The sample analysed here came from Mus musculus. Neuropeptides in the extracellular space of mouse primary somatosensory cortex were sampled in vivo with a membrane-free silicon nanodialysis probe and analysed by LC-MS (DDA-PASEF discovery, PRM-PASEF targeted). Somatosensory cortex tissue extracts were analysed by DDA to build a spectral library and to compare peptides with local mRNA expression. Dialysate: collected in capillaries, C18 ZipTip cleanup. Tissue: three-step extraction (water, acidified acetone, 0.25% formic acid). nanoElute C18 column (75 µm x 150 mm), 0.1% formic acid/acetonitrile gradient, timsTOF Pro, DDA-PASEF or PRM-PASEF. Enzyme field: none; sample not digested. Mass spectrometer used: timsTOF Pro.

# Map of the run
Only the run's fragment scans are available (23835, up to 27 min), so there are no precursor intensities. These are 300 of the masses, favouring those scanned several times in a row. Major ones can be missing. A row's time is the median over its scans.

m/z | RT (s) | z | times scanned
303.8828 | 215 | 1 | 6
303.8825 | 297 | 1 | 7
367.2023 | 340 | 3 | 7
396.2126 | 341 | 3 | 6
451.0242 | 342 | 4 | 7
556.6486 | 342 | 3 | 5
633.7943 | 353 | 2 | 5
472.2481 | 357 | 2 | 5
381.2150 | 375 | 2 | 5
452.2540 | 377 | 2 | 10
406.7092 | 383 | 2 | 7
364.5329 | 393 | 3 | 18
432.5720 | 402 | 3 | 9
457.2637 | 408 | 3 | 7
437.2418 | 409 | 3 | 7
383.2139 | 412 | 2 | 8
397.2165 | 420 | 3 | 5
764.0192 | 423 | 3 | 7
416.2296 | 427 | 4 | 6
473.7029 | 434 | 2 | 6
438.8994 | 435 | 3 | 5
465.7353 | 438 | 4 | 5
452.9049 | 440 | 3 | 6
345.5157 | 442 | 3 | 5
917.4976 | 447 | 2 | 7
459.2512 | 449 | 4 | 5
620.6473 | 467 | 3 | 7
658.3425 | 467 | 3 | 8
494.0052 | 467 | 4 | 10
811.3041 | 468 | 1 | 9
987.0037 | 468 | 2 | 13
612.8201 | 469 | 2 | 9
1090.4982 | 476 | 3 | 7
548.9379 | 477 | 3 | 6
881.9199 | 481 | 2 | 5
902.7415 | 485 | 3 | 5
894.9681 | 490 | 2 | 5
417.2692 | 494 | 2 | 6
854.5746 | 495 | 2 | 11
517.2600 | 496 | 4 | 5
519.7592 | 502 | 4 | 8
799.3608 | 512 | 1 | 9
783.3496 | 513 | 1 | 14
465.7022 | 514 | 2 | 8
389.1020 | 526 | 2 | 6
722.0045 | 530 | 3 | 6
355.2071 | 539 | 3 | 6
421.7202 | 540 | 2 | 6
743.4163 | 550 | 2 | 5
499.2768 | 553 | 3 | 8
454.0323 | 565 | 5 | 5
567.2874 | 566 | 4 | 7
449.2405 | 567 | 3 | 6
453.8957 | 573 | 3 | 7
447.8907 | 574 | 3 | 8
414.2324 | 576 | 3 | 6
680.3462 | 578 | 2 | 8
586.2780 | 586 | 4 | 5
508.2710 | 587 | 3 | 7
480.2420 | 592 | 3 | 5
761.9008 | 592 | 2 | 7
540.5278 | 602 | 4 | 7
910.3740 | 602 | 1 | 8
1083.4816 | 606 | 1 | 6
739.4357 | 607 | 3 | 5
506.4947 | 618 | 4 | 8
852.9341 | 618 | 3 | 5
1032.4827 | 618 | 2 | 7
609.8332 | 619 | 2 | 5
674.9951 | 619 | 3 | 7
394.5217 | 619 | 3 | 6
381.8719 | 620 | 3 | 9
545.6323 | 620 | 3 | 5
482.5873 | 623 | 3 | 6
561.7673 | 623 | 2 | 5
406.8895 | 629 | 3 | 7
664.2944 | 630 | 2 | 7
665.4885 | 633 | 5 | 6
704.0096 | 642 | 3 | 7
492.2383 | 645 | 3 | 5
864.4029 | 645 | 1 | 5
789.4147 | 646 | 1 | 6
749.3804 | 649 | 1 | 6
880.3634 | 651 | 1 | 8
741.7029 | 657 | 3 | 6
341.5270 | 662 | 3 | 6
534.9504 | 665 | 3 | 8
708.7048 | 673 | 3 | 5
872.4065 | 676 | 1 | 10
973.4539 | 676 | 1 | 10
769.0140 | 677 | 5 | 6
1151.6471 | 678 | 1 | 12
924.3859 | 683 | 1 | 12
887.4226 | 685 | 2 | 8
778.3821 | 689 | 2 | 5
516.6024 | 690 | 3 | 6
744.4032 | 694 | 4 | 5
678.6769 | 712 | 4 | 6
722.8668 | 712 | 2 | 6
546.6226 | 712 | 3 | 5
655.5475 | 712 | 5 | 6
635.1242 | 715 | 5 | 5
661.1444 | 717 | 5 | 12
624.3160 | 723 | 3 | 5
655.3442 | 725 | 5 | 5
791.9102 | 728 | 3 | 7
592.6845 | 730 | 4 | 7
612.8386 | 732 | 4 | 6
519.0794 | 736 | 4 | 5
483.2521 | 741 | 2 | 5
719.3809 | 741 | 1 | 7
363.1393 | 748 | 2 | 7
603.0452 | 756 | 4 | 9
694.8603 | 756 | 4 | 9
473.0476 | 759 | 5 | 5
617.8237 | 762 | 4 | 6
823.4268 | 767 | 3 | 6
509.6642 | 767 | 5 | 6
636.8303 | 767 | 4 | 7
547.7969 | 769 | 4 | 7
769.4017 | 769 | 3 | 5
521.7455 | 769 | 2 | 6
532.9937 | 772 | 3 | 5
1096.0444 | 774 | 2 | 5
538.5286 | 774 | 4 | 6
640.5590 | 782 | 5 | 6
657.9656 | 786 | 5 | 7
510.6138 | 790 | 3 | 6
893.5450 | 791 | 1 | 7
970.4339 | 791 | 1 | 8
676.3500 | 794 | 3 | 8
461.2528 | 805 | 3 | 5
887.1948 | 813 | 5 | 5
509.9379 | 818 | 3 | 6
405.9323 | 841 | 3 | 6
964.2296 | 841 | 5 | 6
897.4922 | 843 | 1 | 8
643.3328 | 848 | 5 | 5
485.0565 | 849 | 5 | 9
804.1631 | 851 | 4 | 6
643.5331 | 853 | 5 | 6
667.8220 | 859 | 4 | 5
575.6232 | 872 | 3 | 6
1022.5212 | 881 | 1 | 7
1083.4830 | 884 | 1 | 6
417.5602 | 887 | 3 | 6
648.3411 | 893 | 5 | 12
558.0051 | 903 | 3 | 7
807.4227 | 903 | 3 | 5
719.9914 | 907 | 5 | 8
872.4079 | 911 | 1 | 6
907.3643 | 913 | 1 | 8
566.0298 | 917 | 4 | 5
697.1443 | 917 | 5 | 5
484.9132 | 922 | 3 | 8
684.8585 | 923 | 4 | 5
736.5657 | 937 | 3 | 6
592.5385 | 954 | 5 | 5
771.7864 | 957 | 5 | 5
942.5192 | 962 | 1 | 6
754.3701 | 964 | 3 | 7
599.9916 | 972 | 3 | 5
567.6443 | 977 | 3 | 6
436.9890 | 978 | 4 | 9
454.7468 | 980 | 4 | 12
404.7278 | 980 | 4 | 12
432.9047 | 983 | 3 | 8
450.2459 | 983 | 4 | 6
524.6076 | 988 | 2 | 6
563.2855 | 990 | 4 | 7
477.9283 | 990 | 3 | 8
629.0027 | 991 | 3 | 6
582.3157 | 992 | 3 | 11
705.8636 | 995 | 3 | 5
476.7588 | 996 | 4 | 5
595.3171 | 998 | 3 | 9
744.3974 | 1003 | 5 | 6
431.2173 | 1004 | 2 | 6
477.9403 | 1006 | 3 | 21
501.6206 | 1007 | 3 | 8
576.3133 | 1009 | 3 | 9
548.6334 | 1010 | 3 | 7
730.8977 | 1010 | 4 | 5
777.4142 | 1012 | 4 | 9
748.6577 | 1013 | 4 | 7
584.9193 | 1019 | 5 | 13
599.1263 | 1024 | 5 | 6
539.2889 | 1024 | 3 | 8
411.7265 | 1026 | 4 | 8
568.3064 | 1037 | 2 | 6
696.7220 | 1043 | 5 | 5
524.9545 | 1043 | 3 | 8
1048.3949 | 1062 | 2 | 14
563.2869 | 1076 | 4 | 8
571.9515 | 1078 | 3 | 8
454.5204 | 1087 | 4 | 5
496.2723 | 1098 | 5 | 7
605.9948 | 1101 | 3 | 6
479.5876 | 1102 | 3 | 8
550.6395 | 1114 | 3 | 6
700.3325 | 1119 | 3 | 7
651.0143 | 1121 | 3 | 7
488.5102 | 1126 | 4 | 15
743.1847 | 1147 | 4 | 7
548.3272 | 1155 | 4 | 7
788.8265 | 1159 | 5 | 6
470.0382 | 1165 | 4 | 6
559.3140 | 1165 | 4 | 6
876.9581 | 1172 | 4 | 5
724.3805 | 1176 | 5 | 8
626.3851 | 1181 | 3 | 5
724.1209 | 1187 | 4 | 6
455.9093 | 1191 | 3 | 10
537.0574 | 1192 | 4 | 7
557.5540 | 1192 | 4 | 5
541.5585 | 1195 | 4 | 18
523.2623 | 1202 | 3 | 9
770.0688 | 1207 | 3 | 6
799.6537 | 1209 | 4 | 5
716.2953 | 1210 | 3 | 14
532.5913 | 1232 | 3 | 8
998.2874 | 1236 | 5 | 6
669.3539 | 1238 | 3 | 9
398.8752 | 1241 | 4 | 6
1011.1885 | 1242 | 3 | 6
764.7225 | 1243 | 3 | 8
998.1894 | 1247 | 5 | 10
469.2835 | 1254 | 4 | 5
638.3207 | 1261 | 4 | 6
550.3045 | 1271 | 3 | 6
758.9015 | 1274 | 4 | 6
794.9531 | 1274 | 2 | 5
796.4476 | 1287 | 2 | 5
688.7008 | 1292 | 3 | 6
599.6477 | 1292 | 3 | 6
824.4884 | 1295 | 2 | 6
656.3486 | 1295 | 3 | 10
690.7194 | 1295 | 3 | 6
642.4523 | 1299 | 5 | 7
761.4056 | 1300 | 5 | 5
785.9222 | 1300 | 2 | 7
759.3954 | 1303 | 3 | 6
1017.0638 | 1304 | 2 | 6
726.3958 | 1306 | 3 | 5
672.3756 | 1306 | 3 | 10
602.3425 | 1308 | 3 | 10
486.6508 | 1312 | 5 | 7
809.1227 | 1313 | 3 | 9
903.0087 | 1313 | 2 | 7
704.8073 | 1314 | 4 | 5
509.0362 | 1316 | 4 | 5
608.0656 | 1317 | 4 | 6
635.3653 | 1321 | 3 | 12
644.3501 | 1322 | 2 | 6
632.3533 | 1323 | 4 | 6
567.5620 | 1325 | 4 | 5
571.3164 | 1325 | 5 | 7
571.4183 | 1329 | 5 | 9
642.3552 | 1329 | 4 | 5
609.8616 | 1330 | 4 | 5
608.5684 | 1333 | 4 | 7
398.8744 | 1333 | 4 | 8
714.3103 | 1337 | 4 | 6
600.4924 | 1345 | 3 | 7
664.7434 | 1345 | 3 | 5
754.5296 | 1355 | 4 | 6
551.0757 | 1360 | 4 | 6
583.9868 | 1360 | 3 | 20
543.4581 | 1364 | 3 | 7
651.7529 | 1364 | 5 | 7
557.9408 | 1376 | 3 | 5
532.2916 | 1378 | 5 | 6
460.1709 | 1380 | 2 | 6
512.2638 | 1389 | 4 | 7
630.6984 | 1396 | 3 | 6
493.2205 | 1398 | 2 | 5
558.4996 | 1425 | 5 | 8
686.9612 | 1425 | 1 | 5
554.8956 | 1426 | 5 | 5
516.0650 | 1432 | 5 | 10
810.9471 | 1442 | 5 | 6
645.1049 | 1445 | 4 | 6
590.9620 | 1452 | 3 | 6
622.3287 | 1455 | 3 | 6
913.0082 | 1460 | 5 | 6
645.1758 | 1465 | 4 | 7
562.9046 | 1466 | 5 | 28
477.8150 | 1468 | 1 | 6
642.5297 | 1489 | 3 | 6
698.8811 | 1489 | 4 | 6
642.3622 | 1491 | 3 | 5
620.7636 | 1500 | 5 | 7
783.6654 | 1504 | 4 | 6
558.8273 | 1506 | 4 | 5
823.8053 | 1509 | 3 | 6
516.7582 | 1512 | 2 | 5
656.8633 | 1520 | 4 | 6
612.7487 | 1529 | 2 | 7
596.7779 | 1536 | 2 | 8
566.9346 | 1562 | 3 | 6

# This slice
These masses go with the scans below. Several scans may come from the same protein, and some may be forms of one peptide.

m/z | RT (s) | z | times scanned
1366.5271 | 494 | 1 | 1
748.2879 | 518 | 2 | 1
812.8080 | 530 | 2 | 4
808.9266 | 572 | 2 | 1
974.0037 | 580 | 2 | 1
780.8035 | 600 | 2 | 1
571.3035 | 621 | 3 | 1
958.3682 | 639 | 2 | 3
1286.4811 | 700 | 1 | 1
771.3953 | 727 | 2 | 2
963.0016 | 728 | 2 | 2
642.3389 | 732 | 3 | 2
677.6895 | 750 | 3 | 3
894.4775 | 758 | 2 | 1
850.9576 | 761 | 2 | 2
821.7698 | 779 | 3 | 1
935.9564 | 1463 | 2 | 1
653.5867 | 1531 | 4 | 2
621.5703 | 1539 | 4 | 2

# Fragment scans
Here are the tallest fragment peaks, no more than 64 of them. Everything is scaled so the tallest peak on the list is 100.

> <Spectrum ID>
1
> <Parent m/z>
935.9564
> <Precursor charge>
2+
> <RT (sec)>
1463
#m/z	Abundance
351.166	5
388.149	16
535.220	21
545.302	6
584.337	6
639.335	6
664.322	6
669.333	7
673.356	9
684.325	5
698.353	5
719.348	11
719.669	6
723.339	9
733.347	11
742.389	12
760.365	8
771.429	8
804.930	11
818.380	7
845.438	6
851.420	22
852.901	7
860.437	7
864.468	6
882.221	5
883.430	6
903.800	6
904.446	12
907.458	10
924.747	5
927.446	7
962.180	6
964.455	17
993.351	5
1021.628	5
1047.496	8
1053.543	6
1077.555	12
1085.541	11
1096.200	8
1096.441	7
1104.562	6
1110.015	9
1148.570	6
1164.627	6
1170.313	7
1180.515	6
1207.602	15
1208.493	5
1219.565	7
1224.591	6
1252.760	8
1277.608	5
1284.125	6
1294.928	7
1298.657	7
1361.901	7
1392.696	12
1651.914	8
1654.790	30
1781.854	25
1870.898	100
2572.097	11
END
Marked peaks: y9 (907.458); y11 (1077.555); y14^2 (742.389); b3 (388.149); b4 (535.220); b8 (964.455); b16 (1781.854); y6-H2O (584.337); b10-H2O (1180.515); prec-NH3^2 (927.446); prec (1870.898)
Proposed peptide: (+42.01)-MDVFMKGLSM(+15.99)AKEGVVA
Confidence: high, 90%
Protein: Beta-synuclein (Sncb, Q91ZZ3)

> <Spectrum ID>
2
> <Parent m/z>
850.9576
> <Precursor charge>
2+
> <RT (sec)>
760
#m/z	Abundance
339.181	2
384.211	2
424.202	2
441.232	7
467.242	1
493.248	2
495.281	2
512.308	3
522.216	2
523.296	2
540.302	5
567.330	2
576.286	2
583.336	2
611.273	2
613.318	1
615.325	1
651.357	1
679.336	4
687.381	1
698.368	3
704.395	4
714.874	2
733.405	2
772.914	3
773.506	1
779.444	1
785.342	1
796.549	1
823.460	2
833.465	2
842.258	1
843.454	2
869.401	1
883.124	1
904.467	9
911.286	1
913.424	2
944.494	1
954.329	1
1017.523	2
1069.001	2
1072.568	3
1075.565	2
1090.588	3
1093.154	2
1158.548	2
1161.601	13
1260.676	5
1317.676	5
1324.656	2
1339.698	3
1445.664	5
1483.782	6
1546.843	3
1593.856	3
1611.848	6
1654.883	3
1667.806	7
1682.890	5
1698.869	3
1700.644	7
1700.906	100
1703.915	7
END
Marked peaks: y5 (576.286); y6 (704.395); y8 (904.467); y10 (1090.588); y11 (1161.601); y12 (1260.676); y13 (1317.676); y15^2 (772.914); b6 (540.302); b8 (698.368); b15 (1483.782); b16 (1611.848); y10-H2O (1072.568); y14-NH3^2 (714.874); b6-NH3 (523.296); b9-H2O (779.444); b15-H2O^2 (733.405); b16-H2O (1593.856); prec (1700.906)
Proposed peptide: GVVQGVASVAEKTKEQA
Confidence: very high, 99%
Protein: Beta-synuclein (Sncb, Q91ZZ3)

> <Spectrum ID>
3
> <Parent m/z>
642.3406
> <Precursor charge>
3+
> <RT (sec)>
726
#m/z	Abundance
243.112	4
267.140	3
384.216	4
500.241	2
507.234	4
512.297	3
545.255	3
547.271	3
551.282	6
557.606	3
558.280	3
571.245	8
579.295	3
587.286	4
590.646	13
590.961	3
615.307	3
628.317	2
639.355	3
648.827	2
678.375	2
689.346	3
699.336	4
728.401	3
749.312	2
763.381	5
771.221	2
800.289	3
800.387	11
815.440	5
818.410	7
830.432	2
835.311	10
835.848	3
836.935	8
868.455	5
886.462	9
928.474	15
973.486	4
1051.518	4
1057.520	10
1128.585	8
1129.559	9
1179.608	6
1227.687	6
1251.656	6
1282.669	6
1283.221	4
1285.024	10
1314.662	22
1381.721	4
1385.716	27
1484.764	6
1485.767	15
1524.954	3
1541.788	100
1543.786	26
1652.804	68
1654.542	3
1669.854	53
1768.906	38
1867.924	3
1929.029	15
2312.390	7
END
Against scan 2, the neutral mass is about 224.10 Da heavier. Moved by the same mass: that scan's y5 to 800.387 (y7 here), y6 to 928.474 (y8 here), y8 to 1128.585 (y10 here), y10 to 1314.662 (y12 here), y11 to 1385.716 (y13 here).
Marked peaks: y2 (243.112); y5 (571.245); y6 (699.336); y7 (800.387); y8 (928.474); y9 (1057.520); y10 (1128.585); y12 (1314.662); y13 (1385.716); y14 (1484.764); y15 (1541.788); y16 (1669.854); y17 (1768.906); y12-H2O^2 (648.827); y16-NH3 (1652.804)
Proposed peptide: GVVQGVASVAEKTKEQASH
Confidence: very high, 99%
Protein: Beta-synuclein (Sncb, Q91ZZ3)

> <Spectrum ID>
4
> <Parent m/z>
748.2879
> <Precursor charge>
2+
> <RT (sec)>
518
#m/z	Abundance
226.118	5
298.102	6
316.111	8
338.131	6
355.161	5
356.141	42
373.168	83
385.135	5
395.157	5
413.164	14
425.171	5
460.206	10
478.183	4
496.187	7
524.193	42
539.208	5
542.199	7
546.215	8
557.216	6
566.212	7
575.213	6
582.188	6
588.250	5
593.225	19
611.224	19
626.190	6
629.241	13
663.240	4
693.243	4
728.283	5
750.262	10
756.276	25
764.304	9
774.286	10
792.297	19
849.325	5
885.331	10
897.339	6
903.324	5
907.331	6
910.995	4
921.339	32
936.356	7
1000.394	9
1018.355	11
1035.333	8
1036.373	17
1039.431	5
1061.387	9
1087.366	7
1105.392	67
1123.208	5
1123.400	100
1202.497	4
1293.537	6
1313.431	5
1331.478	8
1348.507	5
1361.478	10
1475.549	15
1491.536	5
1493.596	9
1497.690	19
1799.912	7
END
Marked peaks: y3 (373.168); y4 (460.206); b3 (356.141); b4 (413.164); b5 (542.199); b6 (629.241); b7 (792.297); b8 (921.339); b9 (1036.373); b10 (1123.400); b12 (1348.507); y3-H2O (355.161); y5-H2O (557.216); y7-H2O (849.325); y8-H2O (936.356); b3-H2O (338.131); b4-H2O (395.157); b5-H2O (524.193); b6-H2O (611.224); b7-H2O (774.286); b8-H2O (903.324); b9-H2O (1018.355); b10-H2O (1105.392); b12-NH3 (1331.478); a7 (764.304); int(PQ) (226.118); int(EGE-H2O) (298.102); int(EGE) (316.111)
Proposed peptide: EPEGESYEDSPQE
Confidence: very high, 99%
Protein: Beta-synuclein (Sncb, Q91ZZ3)

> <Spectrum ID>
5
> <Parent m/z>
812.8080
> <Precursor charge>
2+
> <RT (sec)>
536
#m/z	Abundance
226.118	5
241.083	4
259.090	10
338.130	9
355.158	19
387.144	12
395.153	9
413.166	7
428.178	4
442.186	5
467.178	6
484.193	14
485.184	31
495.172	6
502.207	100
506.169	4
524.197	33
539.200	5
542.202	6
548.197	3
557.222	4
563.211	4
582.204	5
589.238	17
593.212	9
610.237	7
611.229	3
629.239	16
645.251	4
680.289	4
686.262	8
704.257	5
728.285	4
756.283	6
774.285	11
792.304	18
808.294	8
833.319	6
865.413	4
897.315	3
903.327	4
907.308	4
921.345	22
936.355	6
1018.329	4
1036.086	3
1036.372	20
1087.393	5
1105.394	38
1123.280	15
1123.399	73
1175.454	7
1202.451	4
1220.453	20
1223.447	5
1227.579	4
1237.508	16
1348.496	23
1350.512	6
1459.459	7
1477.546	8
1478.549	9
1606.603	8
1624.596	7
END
Against scan 4, this peptide measures about 129.04 Da heavier. Recurring here: scan 4's b4, b5, b6, b7, b8, b9, b10 and b12. Shifted by that mass: that scan's y3 to 502.207 (y4 here), y4 to 589.238 (y5 here).
Marked peaks: y4 (502.207); y5 (589.238); y7 (833.319); b4 (413.166); b5 (542.202); b6 (629.239); b7 (792.304); b8 (921.345); b9 (1036.372); b10 (1123.399); b11 (1220.453); b12 (1348.496); b13 (1477.546); y2-H2O (259.090); y3-H2O (387.144); y4-NH3 (485.184); y6-H2O (686.262); y13-NH3 (1478.549); b3-H2O (338.130); b4-H2O (395.153); b5-H2O (524.197); b6-H2O (611.229); b7-H2O (774.285); b8-H2O (903.327); b10-H2O (1105.394); b11-H2O (1202.451); prec (1624.596); int(PQ) (226.118); int(PQE) (355.158); int(DSPQ) (428.178); int(SYED) (495.172)
Proposed peptide: EPEGESYEDSPQEE
Confidence: very high, 99%
Protein: Beta-synuclein (Sncb, Q91ZZ3)

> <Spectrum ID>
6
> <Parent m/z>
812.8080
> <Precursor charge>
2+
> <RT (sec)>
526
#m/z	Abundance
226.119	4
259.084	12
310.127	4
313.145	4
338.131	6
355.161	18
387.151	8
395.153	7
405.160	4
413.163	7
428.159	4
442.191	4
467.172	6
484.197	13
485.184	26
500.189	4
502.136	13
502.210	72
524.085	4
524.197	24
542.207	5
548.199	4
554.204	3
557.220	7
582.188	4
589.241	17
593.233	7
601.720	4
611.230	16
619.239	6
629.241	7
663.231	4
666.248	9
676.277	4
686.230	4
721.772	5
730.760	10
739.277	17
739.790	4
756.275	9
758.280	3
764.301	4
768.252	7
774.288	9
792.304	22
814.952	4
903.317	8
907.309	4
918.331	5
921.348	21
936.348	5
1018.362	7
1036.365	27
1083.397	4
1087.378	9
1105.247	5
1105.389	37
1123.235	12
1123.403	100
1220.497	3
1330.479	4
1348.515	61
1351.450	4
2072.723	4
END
The same precursor as scan 5 and at about the same time. Recurring here: that scan's b6, b7, b8, b9, b10, b12, y4 and y5.
Marked peaks: y3 (405.160); y4 (502.210); y5 (589.241); y9 (1083.397); b4 (413.163); b5 (542.207); b6 (629.241); b7 (792.304); b8 (921.348); b9 (1036.365); b10 (1123.403); b12 (1348.515); y3-H2O (387.151); y4-H2O (484.197); y4-NH3 (485.184); b3-H2O (338.131); b4-H2O (395.153); b5-H2O (524.197); b6-H2O (611.230); b7-H2O (774.288); b9-H2O (1018.362); b10-H2O (1105.389); a7 (764.301); int(PQ) (226.119); int(PQE) (355.161); int(SPQE) (442.191)
Proposed peptide: EPEGESYEDSPQEE
Confidence: very high, 99%
Protein: Beta-synuclein (Sncb, Q91ZZ3)

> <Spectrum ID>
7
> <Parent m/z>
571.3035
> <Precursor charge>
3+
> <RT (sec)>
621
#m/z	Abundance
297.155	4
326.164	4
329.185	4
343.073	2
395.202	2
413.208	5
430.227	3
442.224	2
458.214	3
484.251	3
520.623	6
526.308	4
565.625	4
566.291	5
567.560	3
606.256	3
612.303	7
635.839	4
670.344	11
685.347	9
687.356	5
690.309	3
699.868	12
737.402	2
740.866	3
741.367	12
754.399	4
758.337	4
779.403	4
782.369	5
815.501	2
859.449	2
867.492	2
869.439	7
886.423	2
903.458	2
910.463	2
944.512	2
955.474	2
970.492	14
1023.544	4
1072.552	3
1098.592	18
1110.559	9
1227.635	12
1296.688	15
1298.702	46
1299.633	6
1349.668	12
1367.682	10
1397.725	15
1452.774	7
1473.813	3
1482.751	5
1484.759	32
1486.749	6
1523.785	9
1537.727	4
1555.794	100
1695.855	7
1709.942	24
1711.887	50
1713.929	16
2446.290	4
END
Marked peaks: y4 (413.208); y5 (484.251); y6 (612.303); y7 (741.367); y8 (869.439); y9 (970.492); y10 (1098.592); y11 (1227.635); y13 (1397.725); y14 (1484.759); y15 (1555.794); b15 (1523.785); y4-H2O (395.202); b4-H2O (297.155); b14-NH3^2 (685.347); prec-NH3^3 (565.625); prec (1711.887); int(AEKT) (430.227)
Proposed peptide: GVASVAEKTKEQASHLG
Confidence: very high, 99%
Protein: Beta-synuclein (Sncb, Q91ZZ3)

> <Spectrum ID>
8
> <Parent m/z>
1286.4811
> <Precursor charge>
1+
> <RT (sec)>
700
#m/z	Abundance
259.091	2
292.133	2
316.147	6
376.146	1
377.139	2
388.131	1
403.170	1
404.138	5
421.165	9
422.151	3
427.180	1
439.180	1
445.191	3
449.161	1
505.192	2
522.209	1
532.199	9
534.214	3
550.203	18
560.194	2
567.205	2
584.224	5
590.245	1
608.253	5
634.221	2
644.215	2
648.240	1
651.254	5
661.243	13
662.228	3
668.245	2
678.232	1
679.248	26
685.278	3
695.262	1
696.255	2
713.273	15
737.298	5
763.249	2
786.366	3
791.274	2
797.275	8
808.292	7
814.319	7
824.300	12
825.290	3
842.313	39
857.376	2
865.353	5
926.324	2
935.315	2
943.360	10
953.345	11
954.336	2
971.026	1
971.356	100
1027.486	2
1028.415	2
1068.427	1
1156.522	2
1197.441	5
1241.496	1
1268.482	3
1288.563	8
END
Marked peaks: y3 (316.147); y4 (445.191); y5 (608.253); y6 (737.298); y7 (865.353); y8 (1028.415); b2 (259.091); b3 (422.151); b4 (550.203); b5 (679.248); b6 (842.313); b7 (971.356); b8 (1068.427); b9 (1197.441); y4-H2O (427.180); y5-H2O (590.245); b5-H2O (661.243); b5-NH3 (662.228); b6-H2O (824.300); b6-NH3 (825.290); b7-H2O (953.345); b7-NH3 (954.336); a5 (651.254); a6 (814.319); a7 (943.360); prec-H2O (1268.482)
Proposed peptide: EEYQEYEPEA
Confidence: high, 90%
Protein: Beta-synuclein (Sncb, Q91ZZ3)

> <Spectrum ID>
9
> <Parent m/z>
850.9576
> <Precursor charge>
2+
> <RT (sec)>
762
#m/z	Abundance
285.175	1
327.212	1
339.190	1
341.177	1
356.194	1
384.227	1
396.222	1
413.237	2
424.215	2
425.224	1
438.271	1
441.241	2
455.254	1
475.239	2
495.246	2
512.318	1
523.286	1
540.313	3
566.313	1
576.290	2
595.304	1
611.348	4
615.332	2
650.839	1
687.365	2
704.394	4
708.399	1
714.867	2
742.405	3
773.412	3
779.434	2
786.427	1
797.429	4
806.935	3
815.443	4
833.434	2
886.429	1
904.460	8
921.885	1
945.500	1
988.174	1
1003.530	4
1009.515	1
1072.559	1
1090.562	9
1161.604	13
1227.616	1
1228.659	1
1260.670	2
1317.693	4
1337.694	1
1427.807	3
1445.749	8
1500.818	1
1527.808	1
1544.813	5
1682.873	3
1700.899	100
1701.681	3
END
Same precursor as scan 2 and at about the same time. Recurring here: that scan's b6, y5, y6, y8, y11, y12 and y13.
Marked peaks: y4 (475.239); y5 (576.290); y6 (704.394); y7 (833.434); y8 (904.460); y9 (1003.530); y10 (1090.562); y11 (1161.604); y12 (1260.670); y13 (1317.693); y14 (1445.749); y15 (1544.813); b4 (384.227); b5 (441.241); b6 (540.313); b7 (611.348); b15^2 (742.405); y6-NH3 (687.365); y10-H2O (1072.559); y13-NH3^2 (650.839); y14-NH3^2 (714.867); y15-NH3 (1527.808); b5-NH3 (424.215); b6-NH3 (523.286); b9-H2O (779.434); b16-H2O^2 (797.429); a6 (512.318); prec (1700.899)
Proposed peptide: GVVQGVASVAEKTKEQA
Confidence: very high, 99%
Protein: Beta-synuclein (Sncb, Q91ZZ3)

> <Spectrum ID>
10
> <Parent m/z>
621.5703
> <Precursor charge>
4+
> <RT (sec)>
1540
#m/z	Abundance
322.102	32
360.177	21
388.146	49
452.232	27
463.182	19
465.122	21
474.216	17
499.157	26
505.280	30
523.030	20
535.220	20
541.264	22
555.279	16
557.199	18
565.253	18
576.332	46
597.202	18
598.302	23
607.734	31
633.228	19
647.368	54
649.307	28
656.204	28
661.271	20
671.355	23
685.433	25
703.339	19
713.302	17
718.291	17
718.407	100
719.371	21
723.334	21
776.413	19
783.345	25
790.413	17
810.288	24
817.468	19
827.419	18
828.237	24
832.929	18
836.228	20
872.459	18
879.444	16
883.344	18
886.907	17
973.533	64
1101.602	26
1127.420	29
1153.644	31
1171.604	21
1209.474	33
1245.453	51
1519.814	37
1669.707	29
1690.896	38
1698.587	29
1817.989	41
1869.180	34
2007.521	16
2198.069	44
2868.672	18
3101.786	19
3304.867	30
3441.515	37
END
Against scan 1, this peptide measures about 612.35 Da heavier. Shared peaks include scan 1's b3 and b4. Moved by the same mass: that scan's y9 to 1519.814 (y15 here).
Marked peaks: y5 (576.332); y6 (647.368); y7 (718.407); y8 (817.468); y15 (1519.814); y18 (1817.989); b3 (388.146); b4 (535.220); b20^3 (703.339); b8-NH3^2 (474.216)
Proposed peptide: (+42.01)-MDVFMKGLSMAKEGVVAAAEKTK
Confidence: high, 90%
Protein: Beta-synuclein (Sncb, Q91ZZ3)

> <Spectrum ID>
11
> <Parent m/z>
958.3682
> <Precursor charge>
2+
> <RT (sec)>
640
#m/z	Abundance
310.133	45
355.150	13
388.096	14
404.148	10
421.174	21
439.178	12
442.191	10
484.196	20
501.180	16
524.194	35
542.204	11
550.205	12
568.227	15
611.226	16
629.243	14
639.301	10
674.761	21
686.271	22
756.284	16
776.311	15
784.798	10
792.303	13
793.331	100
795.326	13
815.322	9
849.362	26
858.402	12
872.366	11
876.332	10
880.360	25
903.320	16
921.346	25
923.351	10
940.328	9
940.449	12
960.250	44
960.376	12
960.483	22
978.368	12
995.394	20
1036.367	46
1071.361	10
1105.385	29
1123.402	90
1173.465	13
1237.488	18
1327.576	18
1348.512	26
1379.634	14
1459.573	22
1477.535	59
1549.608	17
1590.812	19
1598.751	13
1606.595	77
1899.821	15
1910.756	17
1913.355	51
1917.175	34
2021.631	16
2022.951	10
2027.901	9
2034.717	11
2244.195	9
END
Compared with scan 5, this peptide measures about 291.12 Da heavier. Shared peaks include that scan's b5, b6, b7, b8, b9, b10, b12 and b13. Shifted by that mass: scan 5's y4 to 793.331 (y6 here), y5 to 880.360 (y7 here).
Marked peaks: y3 (439.178); y4 (568.227); y6 (793.331); y7 (880.360); y8 (995.394); b5 (542.204); b6 (629.243); b7 (792.303); b8 (921.346); b9 (1036.367); b10 (1123.402); b12 (1348.512); b13 (1477.535); b14 (1606.595); y3-H2O (421.174); y4-H2O (550.205); y6-NH3 (776.311); y8-NH3 (978.368); b5-H2O (524.194); b6-H2O (611.226); b8-H2O (903.320); b10-H2O (1105.385); int(SPQE) (442.191)
Proposed peptide: EPEGESYEDSPQEEYQ
Confidence: very high, 99%
Protein: Beta-synuclein (Sncb, Q91ZZ3)

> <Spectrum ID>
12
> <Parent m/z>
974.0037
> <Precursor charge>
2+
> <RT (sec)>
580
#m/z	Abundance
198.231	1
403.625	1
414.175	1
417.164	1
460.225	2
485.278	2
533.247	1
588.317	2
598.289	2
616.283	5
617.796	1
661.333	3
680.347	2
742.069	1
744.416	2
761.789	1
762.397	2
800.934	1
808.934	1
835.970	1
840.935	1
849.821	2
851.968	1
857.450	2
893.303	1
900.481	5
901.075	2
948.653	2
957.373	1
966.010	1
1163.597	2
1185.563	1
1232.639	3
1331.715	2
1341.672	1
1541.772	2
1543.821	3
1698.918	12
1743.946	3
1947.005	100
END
Marked peaks: y5 (533.247); y7 (762.397); y12 (1232.639); y13 (1331.715); y15^2 (744.416); y16^2 (808.934); b4 (460.225); b9 (857.450); b17 (1698.918); b18^2 (900.481); prec (1947.005)
Proposed peptide: MAKEGVVAAAEKTKQGVTE
Confidence: very high, 99%
Protein: Beta-synuclein (Sncb, Q91ZZ3)

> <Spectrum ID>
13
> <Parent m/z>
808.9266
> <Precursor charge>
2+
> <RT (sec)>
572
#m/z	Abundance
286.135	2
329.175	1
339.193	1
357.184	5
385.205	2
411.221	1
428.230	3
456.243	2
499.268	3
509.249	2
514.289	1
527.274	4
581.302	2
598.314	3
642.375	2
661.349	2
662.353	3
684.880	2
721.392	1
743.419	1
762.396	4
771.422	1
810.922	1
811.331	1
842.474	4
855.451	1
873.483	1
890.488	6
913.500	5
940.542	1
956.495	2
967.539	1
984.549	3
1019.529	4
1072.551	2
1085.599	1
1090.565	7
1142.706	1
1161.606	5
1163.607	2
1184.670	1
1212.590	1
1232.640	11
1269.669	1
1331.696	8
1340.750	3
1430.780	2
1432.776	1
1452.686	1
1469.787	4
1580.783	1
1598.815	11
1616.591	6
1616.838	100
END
Compared with scan 12, this peptide measures about 330.15 Da lighter. Recurring here: scan 12's y7, y12 and y13.
Marked peaks: y6 (661.349); y7 (762.396); y8 (890.488); y9 (1019.529); y10 (1090.565); y11 (1161.606); y11^2 (581.302); y12 (1232.640); y13 (1331.696); y14 (1430.780); b3 (286.135); b4 (385.205); b5 (456.243); b6 (527.274); b7 (598.314); b9 (855.451); b9^2 (428.230); b10 (956.495); b13 (1269.669); b14^2 (684.880); b15 (1469.787); y10-H2O (1072.551); prec (1616.838)
Proposed peptide: EGVVAAAEKTKQGVTE
Confidence: very high, 99%
Protein: Beta-synuclein (Sncb, Q91ZZ3)

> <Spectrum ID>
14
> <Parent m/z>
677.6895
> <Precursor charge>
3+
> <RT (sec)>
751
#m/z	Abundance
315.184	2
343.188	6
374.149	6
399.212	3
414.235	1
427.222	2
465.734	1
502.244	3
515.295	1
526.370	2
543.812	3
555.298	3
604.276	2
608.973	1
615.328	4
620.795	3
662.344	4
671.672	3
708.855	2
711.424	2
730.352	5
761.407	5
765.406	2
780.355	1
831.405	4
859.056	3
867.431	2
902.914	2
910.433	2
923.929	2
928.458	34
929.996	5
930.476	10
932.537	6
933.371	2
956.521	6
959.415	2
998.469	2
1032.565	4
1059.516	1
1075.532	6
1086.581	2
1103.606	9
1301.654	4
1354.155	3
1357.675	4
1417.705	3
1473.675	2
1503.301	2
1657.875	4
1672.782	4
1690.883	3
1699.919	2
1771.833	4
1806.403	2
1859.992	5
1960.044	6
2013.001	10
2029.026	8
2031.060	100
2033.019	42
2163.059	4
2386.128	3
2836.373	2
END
Marked peaks: y3 (374.149); y4 (502.244); y5 (615.328); y6 (730.352); y7 (831.405); y8 (928.458); y9 (1075.532); y16^2 (929.996); y17 (1960.044); b9 (956.521); b10 (1103.606); b13^2 (708.855); b14^2 (765.406); b15 (1657.875); y8-H2O (910.433); b10-NH3 (1086.581); prec (2031.060)
Proposed peptide: ATGLVKKEEFPTDLKPEE
Confidence: very high, 99%
Protein: Beta-synuclein (Sncb, Q91ZZ3)

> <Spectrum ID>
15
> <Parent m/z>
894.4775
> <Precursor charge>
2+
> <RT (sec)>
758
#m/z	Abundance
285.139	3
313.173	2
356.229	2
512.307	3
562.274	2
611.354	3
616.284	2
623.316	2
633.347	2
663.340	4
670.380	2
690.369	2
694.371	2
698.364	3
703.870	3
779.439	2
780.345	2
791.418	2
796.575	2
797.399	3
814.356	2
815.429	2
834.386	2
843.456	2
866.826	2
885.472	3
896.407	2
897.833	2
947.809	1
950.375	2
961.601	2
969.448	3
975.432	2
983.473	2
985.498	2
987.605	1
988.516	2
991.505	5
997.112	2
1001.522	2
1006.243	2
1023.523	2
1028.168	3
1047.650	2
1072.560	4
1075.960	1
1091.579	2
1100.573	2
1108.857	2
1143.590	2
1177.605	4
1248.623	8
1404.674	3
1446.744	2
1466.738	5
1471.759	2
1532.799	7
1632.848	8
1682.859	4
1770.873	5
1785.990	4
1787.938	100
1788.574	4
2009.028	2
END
Compared with scan 2, this peptide measures about 87.04 Da heavier. Shifted by that mass: that scan's y5 to 663.340 (y6 here), y6 to 791.418 (y7 here), y8 to 991.505 (y9 here), y10 to 1177.605 (y11 here), y11 to 1248.623 (y12 here).
Marked peaks: y5 (562.274); y6 (663.340); y7 (791.418); y9 (991.505); y11 (1177.605); y12 (1248.623); y15 (1532.799); b7 (611.354); y10-H2O (1072.560); b9-H2O (779.439); prec-H2O^2 (885.472); prec (1787.938)
Proposed peptide: GVVQGVASVAEKTKEQAS
Confidence: high, 90%
Protein: Beta-synuclein (Sncb, Q91ZZ3)

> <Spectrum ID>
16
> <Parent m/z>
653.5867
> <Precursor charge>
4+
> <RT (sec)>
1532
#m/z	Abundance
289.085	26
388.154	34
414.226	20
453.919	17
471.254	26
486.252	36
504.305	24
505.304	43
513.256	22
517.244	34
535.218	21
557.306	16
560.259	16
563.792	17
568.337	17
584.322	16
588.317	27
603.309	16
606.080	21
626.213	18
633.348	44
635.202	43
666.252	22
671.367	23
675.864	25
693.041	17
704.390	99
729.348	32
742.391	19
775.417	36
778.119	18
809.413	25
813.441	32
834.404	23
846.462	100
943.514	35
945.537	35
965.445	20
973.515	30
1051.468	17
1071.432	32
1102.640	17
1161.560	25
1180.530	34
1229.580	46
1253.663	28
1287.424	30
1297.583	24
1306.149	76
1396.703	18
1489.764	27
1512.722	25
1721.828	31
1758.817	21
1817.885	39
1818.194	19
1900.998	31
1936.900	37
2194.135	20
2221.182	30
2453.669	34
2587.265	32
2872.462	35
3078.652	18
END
Compared with scan 10, the neutral mass is about 128.07 Da heavier. The peaks in common include that scan's b3 and b4. Moved by the same mass: scan 10's y5 to 704.390 (y6 here), y6 to 775.417 (y7 here), y7 to 846.462 (y8 here), y8 to 945.537 (y9 here).
Marked peaks: y4 (504.305); y5 (633.348); y6 (704.390); y7 (775.417); y8 (846.462); y9 (945.537); y20^3 (693.041); y23^3 (813.441); b2 (289.085); b3 (388.154); b4 (535.218); b5 (666.252); b9 (1051.468); y13-NH3^2 (671.367); b9-H2O^2 (517.244)
Proposed peptide: (+42.01)-MDVFMKGLSMAKEGVVAAAEKTKQ
Confidence: high, 90%
Protein: Beta-synuclein (Sncb, Q91ZZ3)

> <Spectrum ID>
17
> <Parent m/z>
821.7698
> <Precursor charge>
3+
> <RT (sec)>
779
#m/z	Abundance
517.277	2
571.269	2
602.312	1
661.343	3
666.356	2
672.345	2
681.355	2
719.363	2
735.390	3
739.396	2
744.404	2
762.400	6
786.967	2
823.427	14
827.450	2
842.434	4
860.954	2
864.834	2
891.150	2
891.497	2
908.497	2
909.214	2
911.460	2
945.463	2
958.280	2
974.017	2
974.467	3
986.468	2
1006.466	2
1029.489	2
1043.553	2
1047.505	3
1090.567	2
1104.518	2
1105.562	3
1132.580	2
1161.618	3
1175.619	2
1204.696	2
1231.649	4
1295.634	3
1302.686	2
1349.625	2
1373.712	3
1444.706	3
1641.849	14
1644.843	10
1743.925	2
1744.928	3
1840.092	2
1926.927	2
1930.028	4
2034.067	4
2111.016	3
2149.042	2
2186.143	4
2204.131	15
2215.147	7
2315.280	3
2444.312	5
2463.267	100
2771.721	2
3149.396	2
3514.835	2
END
Compared with scan 13, the neutral mass is about 846.45 Da heavier. Shared peaks include that scan's y6, y7, y10 and y11. Shifted by that mass: that scan's b3 to 1132.580 (b11 here), b4 to 1231.649 (b12 here), b5 to 1302.686 (b13 here), b6 to 1373.712 (b14 here).
Marked peaks: y6 (661.343); y7 (762.400); y10 (1090.567); y11 (1161.618); y13^2 (666.356); y15^2 (744.404); y17 (1744.928); y18^2 (908.497); y19^2 (974.017); y20 (2034.067); y22 (2204.131); b5 (517.277); b7 (719.363); b11 (1132.580); b12 (1231.649); b13 (1302.686); b14 (1373.712); y15-H2O^2 (735.390); y19-NH3 (1930.028); y22-H2O (2186.143); b17-H2O^2 (842.434)
Proposed peptide: MKGLSMAKEGVVAAAEKTKQGVTE
Confidence: very high, 99%
Protein: Beta-synuclein (Sncb, Q91ZZ3)

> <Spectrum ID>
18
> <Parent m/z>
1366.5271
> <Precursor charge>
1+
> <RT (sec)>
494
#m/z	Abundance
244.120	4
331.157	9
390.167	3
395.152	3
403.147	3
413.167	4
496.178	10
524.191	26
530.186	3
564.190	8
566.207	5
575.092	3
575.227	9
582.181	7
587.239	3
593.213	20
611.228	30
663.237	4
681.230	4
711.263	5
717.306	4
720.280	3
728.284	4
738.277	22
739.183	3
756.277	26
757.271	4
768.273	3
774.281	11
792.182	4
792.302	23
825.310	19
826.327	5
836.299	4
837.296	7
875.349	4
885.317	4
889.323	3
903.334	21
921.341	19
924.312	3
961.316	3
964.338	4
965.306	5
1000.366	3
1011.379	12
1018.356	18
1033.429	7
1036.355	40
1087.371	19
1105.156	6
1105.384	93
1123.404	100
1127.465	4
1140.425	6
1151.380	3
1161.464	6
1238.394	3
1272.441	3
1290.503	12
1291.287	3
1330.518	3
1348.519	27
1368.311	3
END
Compared with scan 4, this peptide measures about 129.04 Da lighter. Recurring here: that scan's b4, b7, b8, b9 and b10. Shifted by that mass: scan 4's y4 to 331.157 (y3 here).
Marked peaks: y3 (331.157); y5 (575.227); y6 (738.277); y7 (825.310); y9 (1011.379); y10 (1140.425); b4 (413.167); b7 (792.302); b8 (921.341); b9 (1036.355); b10 (1123.404); y6-H2O (720.280); b6-H2O (611.228); b7-H2O (774.281); b8-H2O (903.334); b9-H2O (1018.356); b10-H2O (1105.384); prec-H2O (1348.519)
Proposed peptide: EPEGESYEDSPQ
Confidence: very high, 99%
Protein: Beta-synuclein (Sncb, Q91ZZ3)

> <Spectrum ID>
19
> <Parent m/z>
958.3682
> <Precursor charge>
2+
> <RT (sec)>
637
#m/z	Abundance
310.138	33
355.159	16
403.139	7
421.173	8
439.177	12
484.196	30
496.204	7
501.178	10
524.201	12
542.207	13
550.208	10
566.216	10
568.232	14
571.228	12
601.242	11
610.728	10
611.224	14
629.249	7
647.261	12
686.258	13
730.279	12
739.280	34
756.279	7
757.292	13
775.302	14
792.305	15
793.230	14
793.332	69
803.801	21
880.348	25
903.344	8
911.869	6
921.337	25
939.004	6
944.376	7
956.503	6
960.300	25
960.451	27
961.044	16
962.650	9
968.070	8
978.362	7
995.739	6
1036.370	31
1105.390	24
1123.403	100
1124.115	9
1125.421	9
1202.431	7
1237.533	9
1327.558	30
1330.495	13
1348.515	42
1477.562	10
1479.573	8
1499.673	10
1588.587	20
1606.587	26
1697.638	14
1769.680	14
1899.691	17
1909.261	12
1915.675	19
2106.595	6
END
Same precursor as scan 11 and at about the same time. Recurring here: scan 11's b9, b10, b12, b13, b14, y3, y4 and y6.
Marked peaks: y2 (310.138); y3 (439.177); y4 (568.232); y6 (793.332); b5 (542.207); b6 (629.249); b7 (792.305); b8 (921.337); b9 (1036.370); b10 (1123.403); b12 (1348.515); b13 (1477.562); b14 (1606.587); b15 (1769.680); y3-H2O (421.173); y4-H2O (550.208); y8-NH3 (978.362); b5-H2O (524.201); b6-H2O (611.224); b8-H2O (903.344); b10-H2O (1105.390); b11-H2O (1202.431); b12-H2O (1330.495); b14-H2O (1588.587); a6 (601.242); int(PQE) (355.159); int(PQEEY) (647.261)
Proposed peptide: EPEGESYEDSPQEEYQ
Confidence: very high, 98%
Protein: Beta-synuclein (Sncb, Q91ZZ3)

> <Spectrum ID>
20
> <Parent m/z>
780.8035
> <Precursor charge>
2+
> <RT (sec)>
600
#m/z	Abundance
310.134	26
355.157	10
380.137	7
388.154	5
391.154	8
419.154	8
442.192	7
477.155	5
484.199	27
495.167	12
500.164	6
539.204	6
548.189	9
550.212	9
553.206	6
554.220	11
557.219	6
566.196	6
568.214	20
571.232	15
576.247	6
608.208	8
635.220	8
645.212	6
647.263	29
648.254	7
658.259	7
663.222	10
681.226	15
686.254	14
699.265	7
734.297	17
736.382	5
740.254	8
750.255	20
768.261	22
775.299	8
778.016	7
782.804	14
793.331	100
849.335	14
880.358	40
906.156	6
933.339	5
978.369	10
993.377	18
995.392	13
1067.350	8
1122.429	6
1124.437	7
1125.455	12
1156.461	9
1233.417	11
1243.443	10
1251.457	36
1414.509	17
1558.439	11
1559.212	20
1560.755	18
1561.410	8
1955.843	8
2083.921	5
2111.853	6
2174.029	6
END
Against scan 11, this peptide measures about 355.13 Da lighter. Recurring here: scan 11's y4, y6, y7 and y8. Shifted by that mass: that scan's b9 to 681.226 (b6 here), b10 to 768.261 (b7 here), b12 to 993.377 (b9 here), b13 to 1122.429 (b10 here), b14 to 1251.457 (b11 here).
Marked peaks: y2 (310.134); y4 (568.214); y6 (793.331); y7 (880.358); y8 (995.392); y9 (1124.437); b5 (566.196); b6 (681.226); b7 (768.261); b9 (993.377); b10 (1122.429); b11 (1251.457); b12 (1414.509); y4-H2O (550.212); y8-NH3 (978.369); b4-H2O (419.154); b5-H2O (548.189); b6-H2O (663.222); b7-H2O (750.255); int(PQE) (355.157); int(SPQE) (442.192); int(PQEE) (484.199); int(SYED) (495.167); int(PQEEY) (647.263)
Proposed peptide: GESYEDSPQEEYQ
Confidence: very high, 99%
Protein: Beta-synuclein (Sncb, Q91ZZ3)

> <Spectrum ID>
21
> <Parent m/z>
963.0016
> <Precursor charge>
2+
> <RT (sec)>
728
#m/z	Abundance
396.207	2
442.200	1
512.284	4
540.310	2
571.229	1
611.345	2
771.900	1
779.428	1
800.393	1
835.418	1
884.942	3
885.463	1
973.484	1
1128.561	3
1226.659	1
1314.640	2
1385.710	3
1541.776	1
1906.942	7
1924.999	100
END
Same neutral mass as scan 3, in a different charge state and at about the same time. The peaks in common include scan 3's y7, y10, y12, y13 and y15.
Marked peaks: y4 (442.200); y7 (800.393); y10 (1128.561); y12 (1314.640); y13 (1385.710); y15 (1541.776); y16^2 (835.418); y17^2 (884.942); b6 (540.310); b7 (611.345); b13 (1226.659); b18^2 (885.463); b9-H2O (779.428); prec (1924.999)
Proposed peptide: GVVQGVASVAEKTKEQASH
Confidence: high, 90%
Protein: Beta-synuclein (Sncb, Q91ZZ3)

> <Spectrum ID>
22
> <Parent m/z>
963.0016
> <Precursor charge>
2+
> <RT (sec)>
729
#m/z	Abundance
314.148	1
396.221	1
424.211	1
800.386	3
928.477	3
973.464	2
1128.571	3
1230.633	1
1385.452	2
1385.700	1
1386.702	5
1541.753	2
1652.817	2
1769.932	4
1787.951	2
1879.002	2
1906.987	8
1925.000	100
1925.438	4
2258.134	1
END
The same precursor as scan 21 and at about the same time. Shared peaks include that scan's y7, y10 and y13.
Marked peaks: y3 (314.148); y7 (800.386); y8 (928.477); y10 (1128.571); y13 (1385.700); b18 (1769.932); y16-NH3 (1652.817); b5-NH3 (424.211); prec (1925.000)
Proposed peptide: GVVQGVASVAEKTKEQASH
Confidence: high, 90%
Protein: Beta-synuclein (Sncb, Q91ZZ3)

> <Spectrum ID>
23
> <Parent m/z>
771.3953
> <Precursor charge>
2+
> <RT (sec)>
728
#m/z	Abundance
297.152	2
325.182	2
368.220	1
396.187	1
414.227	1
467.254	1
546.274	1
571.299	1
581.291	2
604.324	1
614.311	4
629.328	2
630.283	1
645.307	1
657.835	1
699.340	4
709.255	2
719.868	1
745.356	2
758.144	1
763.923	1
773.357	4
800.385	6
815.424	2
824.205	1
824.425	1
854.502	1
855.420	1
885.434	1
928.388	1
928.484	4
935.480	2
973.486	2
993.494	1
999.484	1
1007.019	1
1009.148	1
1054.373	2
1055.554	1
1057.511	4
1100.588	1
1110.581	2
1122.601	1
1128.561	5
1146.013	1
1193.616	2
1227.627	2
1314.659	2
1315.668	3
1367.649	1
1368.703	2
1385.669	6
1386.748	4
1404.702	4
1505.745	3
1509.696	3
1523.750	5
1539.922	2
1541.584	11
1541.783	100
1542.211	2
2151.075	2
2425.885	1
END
Relative to scan 7, this peptide measures about 170.11 Da lighter. Moved by the same mass: that scan's y8 to 699.340 (y6 here), y9 to 800.385 (y7 here), y10 to 928.484 (y8 here), y11 to 1057.511 (y9 here), y13 to 1227.627 (y11 here).
Marked peaks: y6 (699.340); y7 (800.385); y8 (928.484); y9 (1057.511); y10 (1128.561); y11 (1227.627); y12 (1314.659); y12^2 (657.835); b7 (614.311); b11 (1100.588); b4-H2O (297.152); b6-H2O (467.254); b14-H2O (1368.703); prec (1541.783); y12 M+1 (1315.668)
Proposed peptide: GVASVAEKTKEQASH
Confidence: very high, 99%
Protein: Beta-synuclein (Sncb, Q91ZZ3)

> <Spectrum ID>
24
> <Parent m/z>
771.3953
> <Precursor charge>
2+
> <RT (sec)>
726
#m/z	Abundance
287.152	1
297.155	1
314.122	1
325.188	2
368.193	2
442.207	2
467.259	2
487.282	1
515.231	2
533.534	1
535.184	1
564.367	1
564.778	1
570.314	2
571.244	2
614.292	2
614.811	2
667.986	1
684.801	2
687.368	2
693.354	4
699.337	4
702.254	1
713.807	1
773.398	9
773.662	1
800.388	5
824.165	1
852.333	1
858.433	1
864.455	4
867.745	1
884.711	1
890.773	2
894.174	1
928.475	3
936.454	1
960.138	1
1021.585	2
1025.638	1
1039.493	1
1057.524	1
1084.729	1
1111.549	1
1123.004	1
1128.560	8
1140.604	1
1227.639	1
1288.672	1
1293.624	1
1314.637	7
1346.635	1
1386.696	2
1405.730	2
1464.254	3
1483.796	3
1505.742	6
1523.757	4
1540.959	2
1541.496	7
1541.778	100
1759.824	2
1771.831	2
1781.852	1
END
Same precursor as scan 23 and at about the same time. Shared peaks include scan 23's y6, y7, y8, y9, y10 and y11.
Marked peaks: y4 (442.207); y5 (571.244); y6 (699.337); y7 (800.388); y8 (928.475); y9 (1057.524); y10 (1128.560); y10^2 (564.778); y11 (1227.639); y13^2 (693.354); b14 (1386.696); y10-NH3 (1111.549); b4-H2O (297.155); b6-H2O (467.259); prec (1541.778)
Proposed peptide: GVASVAEKTKEQASH
Confidence: very high, 99%
Protein: Beta-synuclein (Sncb, Q91ZZ3)

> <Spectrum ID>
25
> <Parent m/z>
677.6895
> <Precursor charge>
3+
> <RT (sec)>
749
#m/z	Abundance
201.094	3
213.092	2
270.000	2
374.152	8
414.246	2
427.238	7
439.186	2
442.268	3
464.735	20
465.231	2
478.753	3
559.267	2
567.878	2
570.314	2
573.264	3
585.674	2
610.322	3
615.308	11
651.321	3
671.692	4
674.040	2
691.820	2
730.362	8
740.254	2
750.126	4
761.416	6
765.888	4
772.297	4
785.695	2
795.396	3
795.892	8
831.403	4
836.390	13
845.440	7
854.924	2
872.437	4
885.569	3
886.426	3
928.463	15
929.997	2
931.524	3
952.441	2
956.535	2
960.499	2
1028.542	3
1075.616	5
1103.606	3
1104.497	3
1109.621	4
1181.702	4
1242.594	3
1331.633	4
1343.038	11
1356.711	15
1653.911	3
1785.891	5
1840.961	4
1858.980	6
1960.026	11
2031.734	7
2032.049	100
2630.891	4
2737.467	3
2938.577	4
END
The same precursor as scan 14 and at about the same time. The peaks in common include that scan's b9, b10, y3, y6, y7, y8, y16^2 and y17.
Marked peaks: y3 (374.152); y6 (730.362); y7 (831.403); y8 (928.463); y8^2 (464.735); y13^2 (795.396); y16 (1858.980); y16^2 (929.997); y17 (1960.026); b5 (442.268); b8^2 (414.246); b9 (956.535); b10 (1103.606); y16-H2O (1840.961); a10 (1075.616); prec-H2O^3 (671.692)
Proposed peptide: ATGLVKKEEFPTDLKPEE
Confidence: very high, 99%
Protein: Beta-synuclein (Sncb, Q91ZZ3)

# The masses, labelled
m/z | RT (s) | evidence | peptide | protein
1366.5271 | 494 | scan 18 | EPEGESYEDSPQ | Sncb
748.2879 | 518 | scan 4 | EPEGESYEDSPQE | Sncb
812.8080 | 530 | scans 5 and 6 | EPEGESYEDSPQEE | Sncb
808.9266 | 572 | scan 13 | EGVVAAAEKTKQGVTE | Sncb
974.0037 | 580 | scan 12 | MAKEGVVAAAEKTKQGVTE | Sncb
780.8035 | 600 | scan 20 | GESYEDSPQEEYQ | Sncb
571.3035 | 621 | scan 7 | GVASVAEKTKEQASHLG | Sncb
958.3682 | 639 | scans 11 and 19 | EPEGESYEDSPQEEYQ | Sncb
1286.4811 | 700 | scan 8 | EEYQEYEPEA | Sncb
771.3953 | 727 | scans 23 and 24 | GVASVAEKTKEQASH | Sncb
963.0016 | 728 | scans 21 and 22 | GVVQGVASVAEKTKEQASH | Sncb
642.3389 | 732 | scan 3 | GVVQGVASVAEKTKEQASH | Sncb
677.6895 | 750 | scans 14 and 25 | ATGLVKKEEFPTDLKPEE | Sncb
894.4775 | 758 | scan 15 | GVVQGVASVAEKTKEQAS | Sncb
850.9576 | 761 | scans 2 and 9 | GVVQGVASVAEKTKEQA | Sncb
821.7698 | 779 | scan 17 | MKGLSMAKEGVVAAAEKTKQGVTE | Sncb
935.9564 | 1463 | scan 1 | (+42.01)-MDVFMKGLSM(+15.99)AKEGVVA | Sncb
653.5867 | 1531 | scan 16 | (+42.01)-MDVFMKGLSMAKEGVVAAAEKTKQ | Sncb
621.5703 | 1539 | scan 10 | (+42.01)-MDVFMKGLSMAKEGVVAAAEKTK | Sncb

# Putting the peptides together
- Scans 1, 2, 3, 4, 5, 6, 7, 8, 9, 10, 11, 12, 13, 14, 15, 16, 17, 18, 19, 20, 21, 22, 23, 24 and 25: 18 peptides of Beta-synuclein (Sncb, Q91ZZ3). These scans cover residues 1-28, 46-66, 79-96 and 112-133 of its 133 residues.